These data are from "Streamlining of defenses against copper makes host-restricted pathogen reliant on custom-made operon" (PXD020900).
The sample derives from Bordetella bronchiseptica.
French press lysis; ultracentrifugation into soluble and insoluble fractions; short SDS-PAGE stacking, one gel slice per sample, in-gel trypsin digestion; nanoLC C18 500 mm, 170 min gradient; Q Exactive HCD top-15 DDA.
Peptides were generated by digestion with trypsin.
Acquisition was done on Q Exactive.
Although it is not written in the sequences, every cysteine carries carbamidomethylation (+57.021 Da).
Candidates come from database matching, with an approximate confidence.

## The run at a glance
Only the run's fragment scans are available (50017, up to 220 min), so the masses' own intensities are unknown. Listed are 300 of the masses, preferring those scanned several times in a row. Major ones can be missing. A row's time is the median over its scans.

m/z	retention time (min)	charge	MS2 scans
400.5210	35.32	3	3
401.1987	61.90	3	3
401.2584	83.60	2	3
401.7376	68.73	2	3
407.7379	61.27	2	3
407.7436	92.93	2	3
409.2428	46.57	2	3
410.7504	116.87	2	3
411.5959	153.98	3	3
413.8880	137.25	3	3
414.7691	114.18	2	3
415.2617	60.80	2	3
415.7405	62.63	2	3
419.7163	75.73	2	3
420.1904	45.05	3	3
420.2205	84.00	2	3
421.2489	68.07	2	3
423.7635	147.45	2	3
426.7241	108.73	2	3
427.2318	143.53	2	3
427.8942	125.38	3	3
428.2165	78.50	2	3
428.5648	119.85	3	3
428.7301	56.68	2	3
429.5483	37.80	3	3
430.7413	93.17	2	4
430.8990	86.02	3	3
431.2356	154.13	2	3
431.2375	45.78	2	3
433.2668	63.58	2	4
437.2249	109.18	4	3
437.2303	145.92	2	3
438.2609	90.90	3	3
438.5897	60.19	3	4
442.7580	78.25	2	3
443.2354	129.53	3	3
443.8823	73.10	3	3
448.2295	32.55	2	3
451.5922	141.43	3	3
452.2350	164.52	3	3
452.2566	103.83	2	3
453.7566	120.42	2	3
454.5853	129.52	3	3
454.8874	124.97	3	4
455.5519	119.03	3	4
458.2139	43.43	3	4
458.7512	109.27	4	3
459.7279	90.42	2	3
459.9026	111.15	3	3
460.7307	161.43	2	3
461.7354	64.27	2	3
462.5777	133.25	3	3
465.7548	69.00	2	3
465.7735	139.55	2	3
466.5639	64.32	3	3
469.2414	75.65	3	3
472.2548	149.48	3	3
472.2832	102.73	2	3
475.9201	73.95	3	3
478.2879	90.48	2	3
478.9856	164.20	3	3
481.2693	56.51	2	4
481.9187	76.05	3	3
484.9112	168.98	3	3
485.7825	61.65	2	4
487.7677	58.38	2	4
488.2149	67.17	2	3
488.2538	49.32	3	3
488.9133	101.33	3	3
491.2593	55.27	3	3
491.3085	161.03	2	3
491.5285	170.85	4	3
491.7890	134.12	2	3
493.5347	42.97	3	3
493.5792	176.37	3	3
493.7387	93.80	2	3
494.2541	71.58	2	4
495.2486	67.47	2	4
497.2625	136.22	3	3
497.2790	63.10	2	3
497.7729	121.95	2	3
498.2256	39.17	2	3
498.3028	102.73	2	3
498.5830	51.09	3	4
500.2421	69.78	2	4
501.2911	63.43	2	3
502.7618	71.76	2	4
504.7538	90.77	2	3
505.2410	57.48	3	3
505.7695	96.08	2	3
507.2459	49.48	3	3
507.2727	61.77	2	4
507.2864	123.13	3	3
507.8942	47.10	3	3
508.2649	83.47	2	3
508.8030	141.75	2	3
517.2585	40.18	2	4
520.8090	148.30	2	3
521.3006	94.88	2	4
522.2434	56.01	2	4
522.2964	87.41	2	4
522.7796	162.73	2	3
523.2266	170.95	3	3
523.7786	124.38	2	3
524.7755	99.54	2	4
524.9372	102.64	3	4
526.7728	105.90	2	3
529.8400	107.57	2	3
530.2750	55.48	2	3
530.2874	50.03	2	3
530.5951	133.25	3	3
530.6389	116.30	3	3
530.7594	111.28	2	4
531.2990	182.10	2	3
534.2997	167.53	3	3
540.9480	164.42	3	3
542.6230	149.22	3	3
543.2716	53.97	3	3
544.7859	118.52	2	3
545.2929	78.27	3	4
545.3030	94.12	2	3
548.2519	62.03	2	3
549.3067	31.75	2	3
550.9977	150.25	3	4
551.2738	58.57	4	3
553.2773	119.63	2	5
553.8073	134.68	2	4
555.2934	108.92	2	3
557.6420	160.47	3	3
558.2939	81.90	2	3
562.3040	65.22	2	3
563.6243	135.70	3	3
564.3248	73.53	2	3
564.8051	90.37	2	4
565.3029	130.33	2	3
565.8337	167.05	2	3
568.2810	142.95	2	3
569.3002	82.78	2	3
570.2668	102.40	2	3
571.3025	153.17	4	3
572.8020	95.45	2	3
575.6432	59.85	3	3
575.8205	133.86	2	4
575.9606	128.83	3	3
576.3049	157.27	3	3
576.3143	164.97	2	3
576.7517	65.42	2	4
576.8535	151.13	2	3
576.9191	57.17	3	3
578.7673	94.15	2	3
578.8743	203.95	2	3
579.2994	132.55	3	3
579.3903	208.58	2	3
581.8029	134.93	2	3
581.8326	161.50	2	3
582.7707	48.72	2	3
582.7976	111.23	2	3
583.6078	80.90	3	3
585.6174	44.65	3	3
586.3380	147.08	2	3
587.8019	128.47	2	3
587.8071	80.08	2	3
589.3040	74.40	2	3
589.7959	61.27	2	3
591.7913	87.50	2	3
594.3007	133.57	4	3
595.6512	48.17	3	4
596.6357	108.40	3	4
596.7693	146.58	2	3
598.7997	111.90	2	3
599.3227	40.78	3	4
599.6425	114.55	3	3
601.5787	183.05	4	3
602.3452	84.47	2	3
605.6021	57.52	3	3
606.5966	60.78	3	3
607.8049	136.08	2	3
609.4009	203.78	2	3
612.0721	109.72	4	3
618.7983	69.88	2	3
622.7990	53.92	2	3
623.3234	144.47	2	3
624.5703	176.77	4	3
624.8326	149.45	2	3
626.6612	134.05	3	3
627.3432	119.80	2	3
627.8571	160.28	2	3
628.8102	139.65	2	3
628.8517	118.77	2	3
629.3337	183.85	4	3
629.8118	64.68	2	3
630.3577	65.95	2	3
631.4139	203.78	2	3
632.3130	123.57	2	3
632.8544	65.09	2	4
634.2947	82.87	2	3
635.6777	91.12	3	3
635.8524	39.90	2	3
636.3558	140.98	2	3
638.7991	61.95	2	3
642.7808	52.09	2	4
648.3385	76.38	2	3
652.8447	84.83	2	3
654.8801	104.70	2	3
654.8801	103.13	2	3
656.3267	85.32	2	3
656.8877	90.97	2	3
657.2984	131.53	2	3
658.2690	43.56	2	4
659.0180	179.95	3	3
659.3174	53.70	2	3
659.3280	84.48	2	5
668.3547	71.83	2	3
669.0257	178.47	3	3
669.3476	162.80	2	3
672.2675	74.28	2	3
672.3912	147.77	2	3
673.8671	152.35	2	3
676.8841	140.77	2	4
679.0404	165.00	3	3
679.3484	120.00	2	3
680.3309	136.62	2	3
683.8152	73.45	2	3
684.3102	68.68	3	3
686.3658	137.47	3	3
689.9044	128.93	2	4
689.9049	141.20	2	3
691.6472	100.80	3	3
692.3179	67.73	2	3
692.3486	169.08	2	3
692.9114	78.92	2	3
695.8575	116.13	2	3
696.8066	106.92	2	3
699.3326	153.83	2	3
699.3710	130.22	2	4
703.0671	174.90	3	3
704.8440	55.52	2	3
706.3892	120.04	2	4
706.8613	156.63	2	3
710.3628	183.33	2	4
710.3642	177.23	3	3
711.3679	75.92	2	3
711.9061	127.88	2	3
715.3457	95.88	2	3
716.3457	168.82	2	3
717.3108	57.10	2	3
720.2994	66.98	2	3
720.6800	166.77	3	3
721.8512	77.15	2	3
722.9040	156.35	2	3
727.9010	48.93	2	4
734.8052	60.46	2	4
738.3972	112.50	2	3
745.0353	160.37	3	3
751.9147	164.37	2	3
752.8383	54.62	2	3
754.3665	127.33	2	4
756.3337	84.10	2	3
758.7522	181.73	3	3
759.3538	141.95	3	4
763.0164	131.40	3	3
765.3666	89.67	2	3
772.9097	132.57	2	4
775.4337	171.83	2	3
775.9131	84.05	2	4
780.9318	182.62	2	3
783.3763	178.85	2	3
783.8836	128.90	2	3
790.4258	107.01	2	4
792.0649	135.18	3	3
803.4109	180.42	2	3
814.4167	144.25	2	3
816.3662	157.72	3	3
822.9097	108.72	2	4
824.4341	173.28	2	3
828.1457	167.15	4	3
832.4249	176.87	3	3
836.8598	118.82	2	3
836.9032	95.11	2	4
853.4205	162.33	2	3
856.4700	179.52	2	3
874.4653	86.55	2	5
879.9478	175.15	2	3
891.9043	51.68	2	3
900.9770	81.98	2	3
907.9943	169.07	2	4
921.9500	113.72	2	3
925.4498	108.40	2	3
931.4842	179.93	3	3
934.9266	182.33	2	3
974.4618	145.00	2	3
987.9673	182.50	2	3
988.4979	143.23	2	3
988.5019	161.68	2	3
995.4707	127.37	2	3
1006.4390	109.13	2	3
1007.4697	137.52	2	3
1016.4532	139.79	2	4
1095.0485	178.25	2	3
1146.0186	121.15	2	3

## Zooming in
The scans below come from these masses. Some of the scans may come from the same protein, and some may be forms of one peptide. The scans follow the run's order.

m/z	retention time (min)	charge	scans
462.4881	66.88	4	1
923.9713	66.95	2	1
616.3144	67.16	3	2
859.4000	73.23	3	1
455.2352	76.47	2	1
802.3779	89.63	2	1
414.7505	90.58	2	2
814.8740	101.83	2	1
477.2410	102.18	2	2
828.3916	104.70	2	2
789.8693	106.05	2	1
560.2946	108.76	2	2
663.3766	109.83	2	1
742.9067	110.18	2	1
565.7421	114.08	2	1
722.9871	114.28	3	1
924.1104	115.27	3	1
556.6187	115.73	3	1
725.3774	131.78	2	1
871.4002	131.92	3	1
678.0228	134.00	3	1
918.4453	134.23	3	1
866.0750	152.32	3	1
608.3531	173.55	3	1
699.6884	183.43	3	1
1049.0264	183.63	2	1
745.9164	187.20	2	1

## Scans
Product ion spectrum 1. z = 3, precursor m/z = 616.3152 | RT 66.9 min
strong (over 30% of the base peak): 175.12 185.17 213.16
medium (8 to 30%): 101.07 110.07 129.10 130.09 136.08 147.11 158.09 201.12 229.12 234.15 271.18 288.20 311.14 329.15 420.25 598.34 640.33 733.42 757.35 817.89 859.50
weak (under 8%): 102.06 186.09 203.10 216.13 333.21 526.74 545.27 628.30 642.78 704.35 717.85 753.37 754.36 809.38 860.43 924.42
Call: LVEASTRPDTHGYSVSK [99%]
Annotated peaks:
- 185.17: a(2)
- 213.16: b(2)
- 234.15: y(2)
- 110.07: imm. H
- 129.10: y(1)-H2O
- 817.89: y(15)++
- 130.09: y(1)-NH3
- 147.11: y(1)
- 229.12: VE internal
- 201.12: VE-CO internal
- 420.25: y(4)
- 136.08: imm. Y
- 640.33: y(6)
- 753.37: y(14)++
- 333.21: y(3)
- 216.13: y(2)-H2O
- 717.85: y(13)++
- 102.06: imm. E
- 860.43: y(8)-H2O
- 809.38: y(15)-NH3++

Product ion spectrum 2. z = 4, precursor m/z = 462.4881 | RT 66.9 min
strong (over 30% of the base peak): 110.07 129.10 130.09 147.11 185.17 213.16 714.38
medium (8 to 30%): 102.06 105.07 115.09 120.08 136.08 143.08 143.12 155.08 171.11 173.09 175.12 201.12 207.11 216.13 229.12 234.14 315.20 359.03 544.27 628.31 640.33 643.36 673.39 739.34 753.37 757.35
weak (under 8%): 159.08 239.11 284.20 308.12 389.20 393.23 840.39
The same neutral mass as scan 1, in a different charge state and at about the same time. Shared peaks include scan 1's b(2), y(1), y(2), y(6) and y(14)++.
Call: LVEASTRPDTHGYSVSK [90%]
Annotated peaks:
- 185.17: a(2)
- 110.07: imm. H
- 129.10: y(1)-H2O
- 213.16: b(2)
- 147.11: y(1)
- 130.09: y(1)-NH3
- 234.14: y(2)
- 201.12: VE-CO internal
- 315.20: y(3)-H2O
- 136.08: imm. Y
- 102.06: imm. E
- 640.33: y(6)
- 229.12: VE internal
- 216.13: y(2)-H2O
- 753.37: y(14)++
- 159.08: AS internal
- 239.11: TH internal
- 389.20: y(7)++
- 308.12: GYS internal

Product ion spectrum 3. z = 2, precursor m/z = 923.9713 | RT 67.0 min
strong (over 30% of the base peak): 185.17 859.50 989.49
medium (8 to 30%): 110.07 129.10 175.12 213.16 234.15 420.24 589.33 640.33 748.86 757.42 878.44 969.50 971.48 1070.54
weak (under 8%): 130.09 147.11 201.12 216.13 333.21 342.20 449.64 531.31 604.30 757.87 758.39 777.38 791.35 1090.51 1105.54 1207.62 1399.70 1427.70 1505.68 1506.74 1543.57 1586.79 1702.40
The same neutral mass as scan 1, in a different charge state and at about the same time. Recurring here: scan 1's b(2), y(1), y(2), y(3), y(4) and y(6).
Call: LVEASTRPDTHGYSVSK [99%]
Annotated peaks:
- 185.17: a(2)
- 969.50: b(9)
- 234.15: y(2)
- 110.07: imm. H
- 129.10: y(1)-H2O
- 213.16: b(2)
- 420.24: y(4)
- 640.33: y(6)
- 878.44: y(8)
- 1070.54: b(10)
- 757.42: b(7)
- 748.86: b(14)-H2O++
- 1207.62: b(11)
- 333.21: y(3)
- 1090.51: y(10)
- 1427.70: b(13)
- 777.38: y(7)
- 130.09: y(1)-NH3
- 1399.70: a(13)
- 342.20: b(3)
- 216.13: y(2)-H2O
- 147.11: y(1)
- 757.87: b(14)++
- 604.30: b(11)++

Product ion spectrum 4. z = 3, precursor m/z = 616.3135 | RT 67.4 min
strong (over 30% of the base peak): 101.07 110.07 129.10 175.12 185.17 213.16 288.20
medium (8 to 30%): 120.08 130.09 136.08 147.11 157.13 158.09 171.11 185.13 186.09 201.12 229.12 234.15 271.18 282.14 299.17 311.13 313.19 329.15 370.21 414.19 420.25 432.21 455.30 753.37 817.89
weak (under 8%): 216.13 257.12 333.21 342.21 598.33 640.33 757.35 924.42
Same neutral mass as scan 2, in a different charge state. The peaks in common include that scan's b(2), y(1), y(2), y(6) and y(14)++.
Call: LVEASTRPDTHGYSVSK [90%]
Annotated peaks:
- 185.17: a(2)
- 129.10: y(1)-H2O
- 213.16: b(2)
- 110.07: imm. H
- 234.15: y(2)
- 130.09: y(1)-NH3
- 817.89: y(15)++
- 370.21: b(7)-H2O++
- 147.11: y(1)
- 229.12: VE internal
- 201.12: VE-CO internal
- 136.08: imm. Y
- 420.25: y(4)
- 753.37: y(14)++
- 333.21: y(3)
- 216.13: y(2)-H2O
- 640.33: y(6)

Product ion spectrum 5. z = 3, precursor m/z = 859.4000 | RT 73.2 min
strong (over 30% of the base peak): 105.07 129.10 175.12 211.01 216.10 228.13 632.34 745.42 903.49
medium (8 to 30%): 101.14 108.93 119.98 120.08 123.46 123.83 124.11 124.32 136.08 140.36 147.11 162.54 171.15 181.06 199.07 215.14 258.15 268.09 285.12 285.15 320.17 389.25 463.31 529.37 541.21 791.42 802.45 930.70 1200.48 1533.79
Call: no reliable match

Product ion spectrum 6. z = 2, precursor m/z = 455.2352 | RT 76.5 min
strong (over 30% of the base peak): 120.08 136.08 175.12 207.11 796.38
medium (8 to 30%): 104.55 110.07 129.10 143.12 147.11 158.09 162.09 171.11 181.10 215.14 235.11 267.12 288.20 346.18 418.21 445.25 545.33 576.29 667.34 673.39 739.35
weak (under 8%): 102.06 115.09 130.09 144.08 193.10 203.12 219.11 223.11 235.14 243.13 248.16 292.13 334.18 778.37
Call: IGYMVGNR [99%]
Annotated peaks:
- 136.08: imm. Y
- 796.38: y(7)
- 175.12: y(1)
- 445.25: y(4)
- 346.18: y(3)
- 576.29: y(5)
- 171.11: b(2)
- 158.09: y(1)-NH3
- 143.12: a(2)
- 739.35: y(6)
- 334.18: b(3)

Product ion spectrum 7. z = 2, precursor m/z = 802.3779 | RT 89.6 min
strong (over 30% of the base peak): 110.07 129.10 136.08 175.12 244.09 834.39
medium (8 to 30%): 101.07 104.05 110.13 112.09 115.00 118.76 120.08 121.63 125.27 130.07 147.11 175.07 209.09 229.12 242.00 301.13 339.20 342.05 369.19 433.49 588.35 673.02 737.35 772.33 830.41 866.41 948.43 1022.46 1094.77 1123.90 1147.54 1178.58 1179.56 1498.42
Call: none found

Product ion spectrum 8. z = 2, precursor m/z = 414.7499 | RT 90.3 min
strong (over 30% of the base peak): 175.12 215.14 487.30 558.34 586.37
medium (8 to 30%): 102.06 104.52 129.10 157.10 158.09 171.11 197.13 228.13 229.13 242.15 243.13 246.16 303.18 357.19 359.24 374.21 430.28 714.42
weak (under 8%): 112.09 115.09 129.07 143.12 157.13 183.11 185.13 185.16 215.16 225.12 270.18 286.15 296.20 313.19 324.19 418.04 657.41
Call: ELVGALAR [99%]
Annotated peaks:
- 487.30: y(5)
- 215.14: a(2)
- 175.12: y(1)
- 586.37: y(6)
- 228.13: VGA internal
- 243.13: b(2)
- 229.13: y(2)-NH3
- 158.09: y(1)-NH3
- 129.10: VG-CO internal
- 246.16: y(2)
- 359.24: y(3)
- 102.06: a(1)
- 157.10: VG internal
- 430.28: y(4)
- 242.15: GAL internal
- 157.13: AL-CO internal
- 185.13: AL internal
- 313.19: GALA internal
- 129.07: GA internal
- 225.12: b(2)-H2O
- 112.09: imm. R-NH3
- 324.19: b(3)-H2O
Probably co-isolated: LGVALAGAR (2+, m/z 414.26): b(2) 171.11, b(3) 270.18, y(3) 303.18, y(4) 374.21, y(6) 558.34, y(7) 657.41, y(8) 714.42

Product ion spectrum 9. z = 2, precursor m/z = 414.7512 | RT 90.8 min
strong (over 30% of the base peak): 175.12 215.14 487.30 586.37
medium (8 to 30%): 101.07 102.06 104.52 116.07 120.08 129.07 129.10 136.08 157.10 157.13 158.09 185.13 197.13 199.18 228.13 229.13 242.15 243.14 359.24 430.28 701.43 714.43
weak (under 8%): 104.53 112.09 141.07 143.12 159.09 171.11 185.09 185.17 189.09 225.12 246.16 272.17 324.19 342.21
Same precursor as scan 8. The peaks in common include that scan's b(2), y(1), y(2), y(3), y(4), y(5) and y(6).
Call: ELVGALAR [99%]
Annotated peaks:
- 487.30: y(5)
- 215.14: a(2)
- 175.12: y(1)
- 586.37: y(6)
- 243.14: b(2)
- 157.10: VG internal
- 129.10: VG-CO internal
- 430.28: y(4)
- 359.24: y(3)
- 228.13: VGA internal
- 229.13: y(2)-NH3
- 185.13: AL internal
- 102.06: a(1)
- 129.07: GA internal
- 242.15: GAL internal
- 158.09: y(1)-NH3
- 157.13: AL-CO internal
- 101.07: GA-CO internal
- 112.09: imm. R-NH3
- 246.16: y(2)
- 225.12: b(2)-H2O
- 324.19: b(3)-H2O
- 342.21: y(3)-NH3

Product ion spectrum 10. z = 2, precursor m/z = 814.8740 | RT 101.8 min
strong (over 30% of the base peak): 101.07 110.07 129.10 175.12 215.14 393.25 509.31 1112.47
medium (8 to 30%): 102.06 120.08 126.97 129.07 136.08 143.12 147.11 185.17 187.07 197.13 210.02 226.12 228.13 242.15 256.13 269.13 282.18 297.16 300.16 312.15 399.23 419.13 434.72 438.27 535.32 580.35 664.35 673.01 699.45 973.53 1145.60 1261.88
Call: unknown

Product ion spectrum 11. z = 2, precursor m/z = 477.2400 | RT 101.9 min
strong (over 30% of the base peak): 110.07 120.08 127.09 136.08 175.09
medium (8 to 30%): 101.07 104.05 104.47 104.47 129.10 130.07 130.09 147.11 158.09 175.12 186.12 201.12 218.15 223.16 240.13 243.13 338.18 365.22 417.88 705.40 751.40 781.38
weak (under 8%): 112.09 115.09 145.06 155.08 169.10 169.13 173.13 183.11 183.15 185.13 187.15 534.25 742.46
Call: AMGSLEFAK [99%]
Annotated peaks:
- 175.09: a(2)
- 120.08: imm. F
- 129.10: y(1)-H2O
- 751.40: y(7)
- 147.11: y(1)
- 130.09: y(1)-NH3
- 104.05: imm. M
- 365.22: y(3)
- 218.15: y(2)
- 201.12: y(2)-NH3

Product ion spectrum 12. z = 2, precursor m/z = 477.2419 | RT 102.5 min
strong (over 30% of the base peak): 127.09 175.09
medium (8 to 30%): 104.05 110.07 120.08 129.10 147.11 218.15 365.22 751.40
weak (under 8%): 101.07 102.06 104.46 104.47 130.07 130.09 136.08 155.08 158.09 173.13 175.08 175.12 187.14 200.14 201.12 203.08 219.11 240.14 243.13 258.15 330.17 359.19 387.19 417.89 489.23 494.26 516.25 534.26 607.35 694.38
The same precursor as scan 11. Shared peaks include scan 11's y(1), y(2), y(3) and y(7).
Call: AMGSLEFAK [99%]
Annotated peaks:
- 175.09: a(2)
- 751.40: y(7)
- 129.10: y(1)-H2O
- 120.08: imm. F
- 104.05: imm. M
- 365.22: y(3)
- 147.11: y(1)
- 218.15: y(2)
- 130.09: y(1)-NH3
- 203.08: b(2)
- 240.14: GSL-H2O internal
- 243.13: LE internal
- 387.19: GSLE internal
- 494.26: y(4)
- 258.15: GSL internal
- 201.12: y(2)-NH3
- 694.38: y(6)
- 607.35: y(5)
- 102.06: imm. E
- 330.17: SLE internal
- 219.11: FA internal
- 200.14: y(2)-H2O

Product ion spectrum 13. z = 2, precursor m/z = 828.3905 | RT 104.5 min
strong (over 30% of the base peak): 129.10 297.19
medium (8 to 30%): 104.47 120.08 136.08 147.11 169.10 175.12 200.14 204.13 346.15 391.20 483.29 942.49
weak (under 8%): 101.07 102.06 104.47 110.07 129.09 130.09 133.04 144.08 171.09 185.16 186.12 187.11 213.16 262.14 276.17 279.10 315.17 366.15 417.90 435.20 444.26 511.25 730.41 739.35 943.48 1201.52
Call: no reliable match

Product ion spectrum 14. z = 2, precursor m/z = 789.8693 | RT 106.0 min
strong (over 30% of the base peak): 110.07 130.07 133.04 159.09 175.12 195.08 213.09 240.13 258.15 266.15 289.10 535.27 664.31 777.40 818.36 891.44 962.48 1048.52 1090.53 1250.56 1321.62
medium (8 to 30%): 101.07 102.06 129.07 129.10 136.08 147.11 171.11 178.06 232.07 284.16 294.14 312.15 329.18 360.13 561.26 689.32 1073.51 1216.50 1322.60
Call: GTVACQANLESCIR [99%]
Annotated peaks:
- 240.13: b(3)-H2O
- 175.12: y(1)
- 962.48: y(8)
- 891.44: y(7)
- 1250.56: y(10)
- 664.31: y(5)
- 1090.53: y(9)
- 535.27: y(4)
- 1321.62: y(11)
- 289.10: CQ internal
- 258.15: b(3)
- 133.04: imm. C(cam)
- 777.40: y(6)
- 329.18: b(4)
- 101.07: imm. Q
- 1073.51: y(9)-NH3
- 102.06: imm. E
- 360.13: ACQ internal
- 171.11: VA internal
- 232.07: AC internal

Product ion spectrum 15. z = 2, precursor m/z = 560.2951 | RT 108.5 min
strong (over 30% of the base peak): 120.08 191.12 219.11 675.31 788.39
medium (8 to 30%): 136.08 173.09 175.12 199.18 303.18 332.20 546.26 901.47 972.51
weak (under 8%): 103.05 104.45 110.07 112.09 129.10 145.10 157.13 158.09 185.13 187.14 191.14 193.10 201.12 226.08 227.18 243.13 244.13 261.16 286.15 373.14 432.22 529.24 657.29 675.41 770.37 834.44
Call: FALIENEQR [99%]
Annotated peaks:
- 120.08: imm. F
- 219.11: b(2)
- 191.12: a(2)
- 675.31: y(5)
- 788.39: y(6)
- 901.47: y(7)
- 199.18: LI-CO internal
- 175.12: y(1)
- 303.18: y(2)
- 546.26: y(4)
- 972.51: y(8)
- 332.20: b(3)
- 657.29: y(5)-H2O
- 157.13: AL-CO internal
- 227.18: LI internal
- 185.13: AL internal
- 286.15: y(2)-NH3
- 158.09: y(1)-NH3
- 529.24: y(4)-NH3
- 243.13: IE internal
- 373.14: ENE internal
- 432.22: y(3)
- 112.09: imm. R-NH3

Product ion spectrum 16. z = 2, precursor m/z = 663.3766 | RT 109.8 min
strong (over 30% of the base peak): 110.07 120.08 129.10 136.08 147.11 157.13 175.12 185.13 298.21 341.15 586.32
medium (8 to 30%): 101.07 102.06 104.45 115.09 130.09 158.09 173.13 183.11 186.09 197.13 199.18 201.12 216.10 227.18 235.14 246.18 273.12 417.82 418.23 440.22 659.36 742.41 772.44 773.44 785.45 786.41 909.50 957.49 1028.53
Call: AILASQGVPAGDVK [99%]
Annotated peaks:
- 586.32: y(6)
- 185.13: b(2)
- 157.13: a(2)
- 129.10: y(1)-H2O
- 298.21: b(3)
- 341.15: PAGD internal
- 147.11: y(1)
- 742.41: y(8)
- 101.07: imm. Q
- 130.09: y(1)-NH3
- 246.18: y(2)
- 957.49: y(10)
- 216.10: SQ internal
- 1028.53: y(11)
- 199.18: IL-CO internal
- 273.12: SQG internal
- 418.23: y(4)
- 186.09: QG internal
- 227.18: IL internal
- 440.22: PAGDV internal
- 197.13: VP internal
- 158.09: QG-CO internal

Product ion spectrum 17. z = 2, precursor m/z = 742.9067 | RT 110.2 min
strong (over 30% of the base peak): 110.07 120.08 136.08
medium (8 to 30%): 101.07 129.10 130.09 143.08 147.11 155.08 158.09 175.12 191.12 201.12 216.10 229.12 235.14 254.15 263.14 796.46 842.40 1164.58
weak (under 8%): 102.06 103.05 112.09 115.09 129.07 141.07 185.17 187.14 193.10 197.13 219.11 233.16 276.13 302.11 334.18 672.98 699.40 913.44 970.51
Call: unassigned

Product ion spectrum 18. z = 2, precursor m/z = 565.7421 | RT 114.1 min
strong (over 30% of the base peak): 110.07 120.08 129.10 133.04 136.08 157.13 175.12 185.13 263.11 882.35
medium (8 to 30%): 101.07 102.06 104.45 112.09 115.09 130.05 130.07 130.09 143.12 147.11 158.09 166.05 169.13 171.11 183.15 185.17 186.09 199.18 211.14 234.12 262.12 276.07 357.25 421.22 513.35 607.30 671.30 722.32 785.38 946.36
Call: AICDWYM[Oxidation]R [90%]
Annotated peaks:
- 157.13: a(2)
- 175.12: y(1)
- 882.35: y(6)-CH4SO
- 136.08: imm. Y
- 133.04: imm. C(cam)
- 185.13: b(2)
- 158.09: y(1)-NH3
- 607.30: y(4)-CH4SO
- 722.32: y(5)-CH4SO
- 671.30: y(4)
- 946.36: y(6)
- 421.22: y(3)-CH4SO
- 112.09: imm. R-NH3

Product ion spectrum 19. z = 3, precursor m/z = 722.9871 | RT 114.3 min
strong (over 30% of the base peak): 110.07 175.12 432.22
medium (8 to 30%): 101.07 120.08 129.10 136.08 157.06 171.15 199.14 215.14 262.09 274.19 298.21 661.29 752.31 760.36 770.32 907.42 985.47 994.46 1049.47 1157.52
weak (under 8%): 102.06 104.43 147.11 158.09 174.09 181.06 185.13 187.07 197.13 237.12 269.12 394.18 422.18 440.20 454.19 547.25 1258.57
Call: no peptide assigned

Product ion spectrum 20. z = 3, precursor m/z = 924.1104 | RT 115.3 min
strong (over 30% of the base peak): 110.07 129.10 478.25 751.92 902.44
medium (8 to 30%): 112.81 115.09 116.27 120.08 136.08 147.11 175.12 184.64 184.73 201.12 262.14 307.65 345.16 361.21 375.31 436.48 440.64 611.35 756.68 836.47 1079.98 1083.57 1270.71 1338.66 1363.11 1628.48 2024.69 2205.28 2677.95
Call: RRGEDIIDMSM[Oxidation]GNPDGATPQHIVDK picked at isotope +2 [50%] / RRGEDIIDM[Oxidation]SMGNPDGATPQHIVDK picked at isotope +2 [40%] / other [10%]
These differ only in where the modification sits.
Annotated peaks for the first candidate:
- 110.07: imm. H
- 478.25: b(8)++
- 129.10: y(1)-H2O
- 147.11: y(1)
- 361.21: y(3)
- 307.65: b(5)++
- 611.35: y(5)
- 836.47: y(7)
- 262.14: y(2)

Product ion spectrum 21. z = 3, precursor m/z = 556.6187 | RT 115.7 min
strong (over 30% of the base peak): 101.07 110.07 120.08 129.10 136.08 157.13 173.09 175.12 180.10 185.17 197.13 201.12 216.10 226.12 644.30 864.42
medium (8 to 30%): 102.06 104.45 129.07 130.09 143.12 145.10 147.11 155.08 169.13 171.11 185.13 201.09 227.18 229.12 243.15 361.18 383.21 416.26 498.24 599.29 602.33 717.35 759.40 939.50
Call: LVGEYNKFDADAVAR [90%]
Annotated peaks:
- 120.08: imm. F
- 136.08: imm. Y
- 185.17: a(2)
- 175.12: y(1)
- 864.42: y(8)
- 416.26: y(4)
- 717.35: y(7)
- 102.06: imm. E
- 602.33: y(6)

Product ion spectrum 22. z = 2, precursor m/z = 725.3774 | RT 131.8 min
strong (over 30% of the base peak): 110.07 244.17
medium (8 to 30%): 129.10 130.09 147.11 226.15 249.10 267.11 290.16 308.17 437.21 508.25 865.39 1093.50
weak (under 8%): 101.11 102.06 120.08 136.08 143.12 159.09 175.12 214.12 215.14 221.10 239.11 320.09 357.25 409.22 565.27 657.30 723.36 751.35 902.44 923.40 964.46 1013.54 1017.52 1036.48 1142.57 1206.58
Call: GLHEAGWNVEIPK [99%]
Annotated peaks:
- 244.17: y(2)
- 110.07: imm. H
- 129.10: y(1)-H2O
- 308.17: b(3)
- 147.11: y(1)
- 290.16: b(3)-H2O
- 226.15: y(2)-H2O
- 1093.50: b(10)
- 437.21: b(4)
- 865.39: b(8)
- 267.11: HE internal
- 508.25: b(5)
- 130.09: y(1)-NH3
- 249.10: HE-H2O internal
- 357.25: y(3)
- 964.46: b(9)
- 102.06: imm. E
- 1013.54: y(9)
- 751.35: b(7)
- 565.27: b(6)
- 143.12: a(2)
- 159.09: imm. W
- 1206.58: b(11)
- 239.11: HE-CO internal
- 409.22: a(4)
- 214.12: NV internal
- 101.11: imm. K
- 723.36: a(7)
- 1142.57: y(10)

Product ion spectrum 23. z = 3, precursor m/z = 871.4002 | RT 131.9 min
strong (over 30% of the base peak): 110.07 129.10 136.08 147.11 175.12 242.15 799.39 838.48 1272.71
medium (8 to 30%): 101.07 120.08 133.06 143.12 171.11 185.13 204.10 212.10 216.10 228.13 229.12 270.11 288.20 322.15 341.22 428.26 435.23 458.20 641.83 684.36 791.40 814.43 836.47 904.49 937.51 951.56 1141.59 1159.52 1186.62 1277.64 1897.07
Call: RGEDIIDM[Oxidation]SMGNPDGATPQHIVDK [50%] / RGEDIIDMSM[Oxidation]GNPDGATPQHIVDK [40%]
These differ only in where the modification sits.
Annotated peaks for the first candidate:
- 129.10: y(1)-H2O
- 110.07: imm. H
- 799.39: b(7)
- 147.11: y(1)
- 684.36: b(6)
- 836.47: y(7)
- 101.07: imm. Q
- 1277.64: y(12)
- 937.51: y(8)
- 458.20: b(4)

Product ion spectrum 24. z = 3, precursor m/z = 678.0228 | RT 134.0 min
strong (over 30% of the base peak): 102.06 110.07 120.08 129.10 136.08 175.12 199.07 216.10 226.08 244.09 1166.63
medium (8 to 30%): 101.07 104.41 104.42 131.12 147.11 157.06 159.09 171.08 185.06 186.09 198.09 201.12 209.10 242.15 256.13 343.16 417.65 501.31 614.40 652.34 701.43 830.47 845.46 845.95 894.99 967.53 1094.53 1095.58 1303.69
Call: NEVSSVLHAQHESLAAALR [99%]
Annotated peaks:
- 244.09: b(2)
- 110.07: imm. H
- 216.10: a(2)
- 175.12: y(1)
- 102.06: imm. E
- 1166.63: y(11)
- 226.08: b(2)-H2O
- 701.43: y(7)
- 343.16: b(3)
- 1095.58: y(10)
- 830.47: y(8)
- 967.53: y(9)
- 652.34: y(12)++
- 894.99: y(17)++
- 845.46: y(16)++
- 201.12: SL internal
- 1303.69: y(12)
- 101.07: imm. Q
- 501.31: y(5)
- 614.40: y(6)
- 209.10: HA internal

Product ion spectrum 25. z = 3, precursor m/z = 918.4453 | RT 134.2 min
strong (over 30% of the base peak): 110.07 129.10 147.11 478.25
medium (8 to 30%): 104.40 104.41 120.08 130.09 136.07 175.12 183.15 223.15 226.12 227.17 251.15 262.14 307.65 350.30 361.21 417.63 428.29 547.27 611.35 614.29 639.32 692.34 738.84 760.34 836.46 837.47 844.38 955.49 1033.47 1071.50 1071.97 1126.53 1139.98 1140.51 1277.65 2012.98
Call: RRGEDIIDMSMGNPDGATPQHIVDK picked at isotope +1 [80%] / RRGEDIIDMSMGN[Deamidated]PDGATPQHIVDK [10%]
Either deamidation, or the instrument picked a heavier isotope.
Annotated peaks for the first candidate:
- 110.07: imm. H
- 129.10: y(1)-H2O
- 478.25: b(8)++
- 147.11: y(1)
- 361.21: y(3)
- 844.38: b(15)++
- 307.65: b(5)++
- 262.14: y(2)
- 1277.65: y(12)
- 955.49: b(8)
- 130.09: y(1)-NH3
- 836.46: y(7)
- 226.12: PQ internal
- 611.35: y(5)
- 251.15: HI internal
- 223.15: HI-CO internal
- 614.29: b(5)
- 227.17: II internal

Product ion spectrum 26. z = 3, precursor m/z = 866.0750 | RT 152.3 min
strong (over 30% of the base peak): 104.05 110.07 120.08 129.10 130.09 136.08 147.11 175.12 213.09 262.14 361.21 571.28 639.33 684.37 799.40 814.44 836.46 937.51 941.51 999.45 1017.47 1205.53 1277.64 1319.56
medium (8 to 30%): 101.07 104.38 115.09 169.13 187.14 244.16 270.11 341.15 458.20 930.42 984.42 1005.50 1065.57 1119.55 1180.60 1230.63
Call: RGEDIIDMSMGNPDGATPQHIVDK [99%]
Annotated peaks:
- 104.05: imm. M
- 799.40: b(7)
- 110.07: imm. H
- 836.46: y(7)
- 147.11: y(1)
- 1319.56: b(12)
- 262.14: y(2)
- 129.10: y(1)-H2O
- 999.45: b(9)-H2O
- 684.37: b(6)
- 639.33: y(12)++
- 213.09: PD internal
- 1277.64: y(12)
- 1017.47: b(9)
- 1205.53: b(11)
- 571.28: b(5)
- 937.51: y(8)
- 361.21: y(3)
- 130.09: y(1)-NH3
- 1065.57: y(10)
- 458.20: b(4)
- 984.42: b(19)-H2O++
- 270.11: PDG internal
- 341.15: PDGA internal
- 1180.60: y(11)
- 930.42: b(8)
- 101.07: imm. Q

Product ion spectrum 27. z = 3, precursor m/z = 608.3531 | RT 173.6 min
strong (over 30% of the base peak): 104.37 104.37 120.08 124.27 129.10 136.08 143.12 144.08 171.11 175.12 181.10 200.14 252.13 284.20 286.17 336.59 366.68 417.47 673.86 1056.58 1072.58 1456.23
Call: not identified

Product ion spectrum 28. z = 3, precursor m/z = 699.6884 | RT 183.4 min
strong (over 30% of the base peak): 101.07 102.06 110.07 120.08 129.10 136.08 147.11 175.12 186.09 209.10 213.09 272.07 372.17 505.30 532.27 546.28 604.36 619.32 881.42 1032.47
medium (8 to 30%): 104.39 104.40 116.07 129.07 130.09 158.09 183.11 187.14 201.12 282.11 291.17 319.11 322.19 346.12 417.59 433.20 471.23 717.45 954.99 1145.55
Call: RYAVEFDPDSEAIVTIGSK [90%]
Annotated peaks:
- 120.08: imm. F
- 881.42: b(7)
- 136.08: imm. Y
- 129.10: y(1)-H2O
- 102.06: imm. E
- 619.32: b(5)
- 147.11: y(1)
- 505.30: y(5)
- 604.36: y(6)
- 291.17: y(3)
- 717.45: y(7)
- 130.09: y(1)-NH3
Probably co-isolated: AHYVCM[Oxidation]NIECGQATLDELEHSFR (4+, m/z 699.81): y(1) 175.12, b(2) 209.10, y(2) 322.19, b(3) 372.17, b(4) 471.23, y(4) 546.28, y(8) 1032.47, y(9) 1145.55

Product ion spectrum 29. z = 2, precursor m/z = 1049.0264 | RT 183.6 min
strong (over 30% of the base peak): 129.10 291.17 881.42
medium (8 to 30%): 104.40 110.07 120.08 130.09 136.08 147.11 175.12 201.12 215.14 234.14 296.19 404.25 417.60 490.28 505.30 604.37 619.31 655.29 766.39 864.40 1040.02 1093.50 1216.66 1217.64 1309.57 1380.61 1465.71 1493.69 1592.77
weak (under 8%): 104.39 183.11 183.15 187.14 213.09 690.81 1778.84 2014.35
The same neutral mass as scan 28, in a different charge state and at about the same time. The peaks in common include scan 28's b(5), b(7), y(1), y(3), y(5) and y(6).
Call: RYAVEFDPDSEAIVTIGSK [99%]
Annotated peaks:
- 881.42: b(7)
- 291.17: y(3)
- 129.10: y(1)-H2O
- 404.25: y(4)
- 505.30: y(5)
- 1380.61: b(12)
- 147.11: y(1)
- 1216.66: y(12)
- 604.37: y(6)
- 120.08: imm. F
- 1093.50: b(9)
- 234.14: y(2)
- 1493.69: b(13)
- 766.39: b(6)
- 136.08: imm. Y
- 130.09: y(1)-NH3
- 490.28: b(4)
- 1592.77: b(14)
- 655.29: b(11)++
- 619.31: b(5)
- 1309.57: b(11)
- 215.14: TI internal
- 864.40: b(7)-NH3
- 201.12: VT internal
- 1040.02: parent-H2O++
- 187.14: TI-CO internal
- 213.09: DP internal
- 183.11: VT-H2O internal
- 690.81: b(12)++

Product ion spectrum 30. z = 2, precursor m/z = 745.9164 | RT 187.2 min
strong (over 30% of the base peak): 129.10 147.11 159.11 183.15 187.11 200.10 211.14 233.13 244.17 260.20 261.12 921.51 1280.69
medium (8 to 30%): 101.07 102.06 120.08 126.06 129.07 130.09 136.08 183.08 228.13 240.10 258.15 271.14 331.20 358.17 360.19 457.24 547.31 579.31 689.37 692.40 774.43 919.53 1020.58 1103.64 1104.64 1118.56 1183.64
Call: LPPYVFNITGELK [99%]
Annotated peaks:
- 183.15: a(2)
- 1280.69: y(11)
- 147.11: y(1)
- 233.13: PY-CO internal
- 211.14: b(2)
- 261.12: PY internal
- 129.10: y(1)-H2O
- 260.20: y(2)
- 921.51: y(8)
- 689.37: y(12)++
- 130.09: y(1)-NH3
- 228.13: NI internal
- 1020.58: y(9)
- 136.08: imm. Y
- 120.08: imm. F
- 547.31: y(5)
- 360.19: PYV internal
- 457.24: PPYV internal
- 102.06: imm. E
- 358.17: PPY internal
- 774.43: y(7)
- 1183.64: y(10)

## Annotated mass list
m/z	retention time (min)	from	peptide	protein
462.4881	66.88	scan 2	LVEASTRPDTHGYSVSK	Aminotransferase (A0ABR4RD63)
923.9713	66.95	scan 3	LVEASTRPDTHGYSVSK	Aminotransferase (A0ABR4RD63)
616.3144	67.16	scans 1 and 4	LVEASTRPDTHGYSVSK	Aminotransferase (A0ABR4RD63)
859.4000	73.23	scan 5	unlabelled	-
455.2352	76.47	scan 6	IGYMVGNR	Aminotransferase (A0ABR4RD63)
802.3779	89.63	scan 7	unlabelled	-
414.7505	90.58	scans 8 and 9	ELVGALAR	Aminotransferase (A0ABR4RD63)
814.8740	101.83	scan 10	unlabelled	-
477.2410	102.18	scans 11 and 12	AMGSLEFAK	Aminotransferase (A0ABR4RD63)
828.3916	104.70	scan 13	unlabelled	-
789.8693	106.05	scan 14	GTVACQANLESCIR	Exported protein (A0A0H3LQP6)
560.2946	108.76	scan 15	FALIENEQR	Aminotransferase (A0ABR4RD63)
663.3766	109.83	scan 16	AILASQGVPAGDVK	Exported protein (A0A0H3LQP6)
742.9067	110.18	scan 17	unlabelled	-
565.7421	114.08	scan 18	AICDWYM[Oxidation]R	Aminotransferase (A0ABR4RD63)
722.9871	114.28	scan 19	unlabelled	-
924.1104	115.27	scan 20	RRGEDIIDMSM[Oxidation]GNPDGATPQHIVDK picked at isotope +2 (site uncertain)	Aminotransferase (A0ABR4RD63)
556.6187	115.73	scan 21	LVGEYNKFDADAVAR	Exported protein (A0A0H3LQP6)
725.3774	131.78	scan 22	GLHEAGWNVEIPK	Aminotransferase (A0ABR4RD63)
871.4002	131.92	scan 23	RGEDIIDM[Oxidation]SMGNPDGATPQHIVDK (site uncertain)	Aminotransferase (A0ABR4RD63)
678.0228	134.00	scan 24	NEVSSVLHAQHESLAAALR	Endonuclease/exonuclease/phosphatase family protein (A0ABR4RFI9)
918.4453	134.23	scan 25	RRGEDIIDMSMGNPDGATPQHIVDK picked at isotope +1 (uncertain)	Aminotransferase (A0ABR4RD63)
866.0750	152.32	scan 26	RGEDIIDMSMGNPDGATPQHIVDK	Aminotransferase (A0ABR4RD63)
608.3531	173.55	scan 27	unlabelled	-
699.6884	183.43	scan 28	RYAVEFDPDSEAIVTIGSK	Aminotransferase (A0ABR4RD63)
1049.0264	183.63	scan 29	RYAVEFDPDSEAIVTIGSK	Aminotransferase (A0ABR4RD63)
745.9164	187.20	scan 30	LPPYVFNITGELK	Aminotransferase (A0ABR4RD63)

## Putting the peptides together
- Scans 1, 2, 3, 4, 6, 8, 9, 11, 12, 15, 18, 20, 22, 23, 25, 26, 28, 29 and 30: 11 peptides of Aminotransferase (L490_1717, A0ABR4RD63). These scans cover residues 10-22, 27-68, 76-102, 247-262, 307-319, 334-342 and 368-376 of its 395 residues.
- Scans 14, 16 and 21: 3 peptides of Exported protein (BB0645, A0A0H3LQP6). These scans cover residues 152-165, 245-258 and 339-353 of its 358 residues.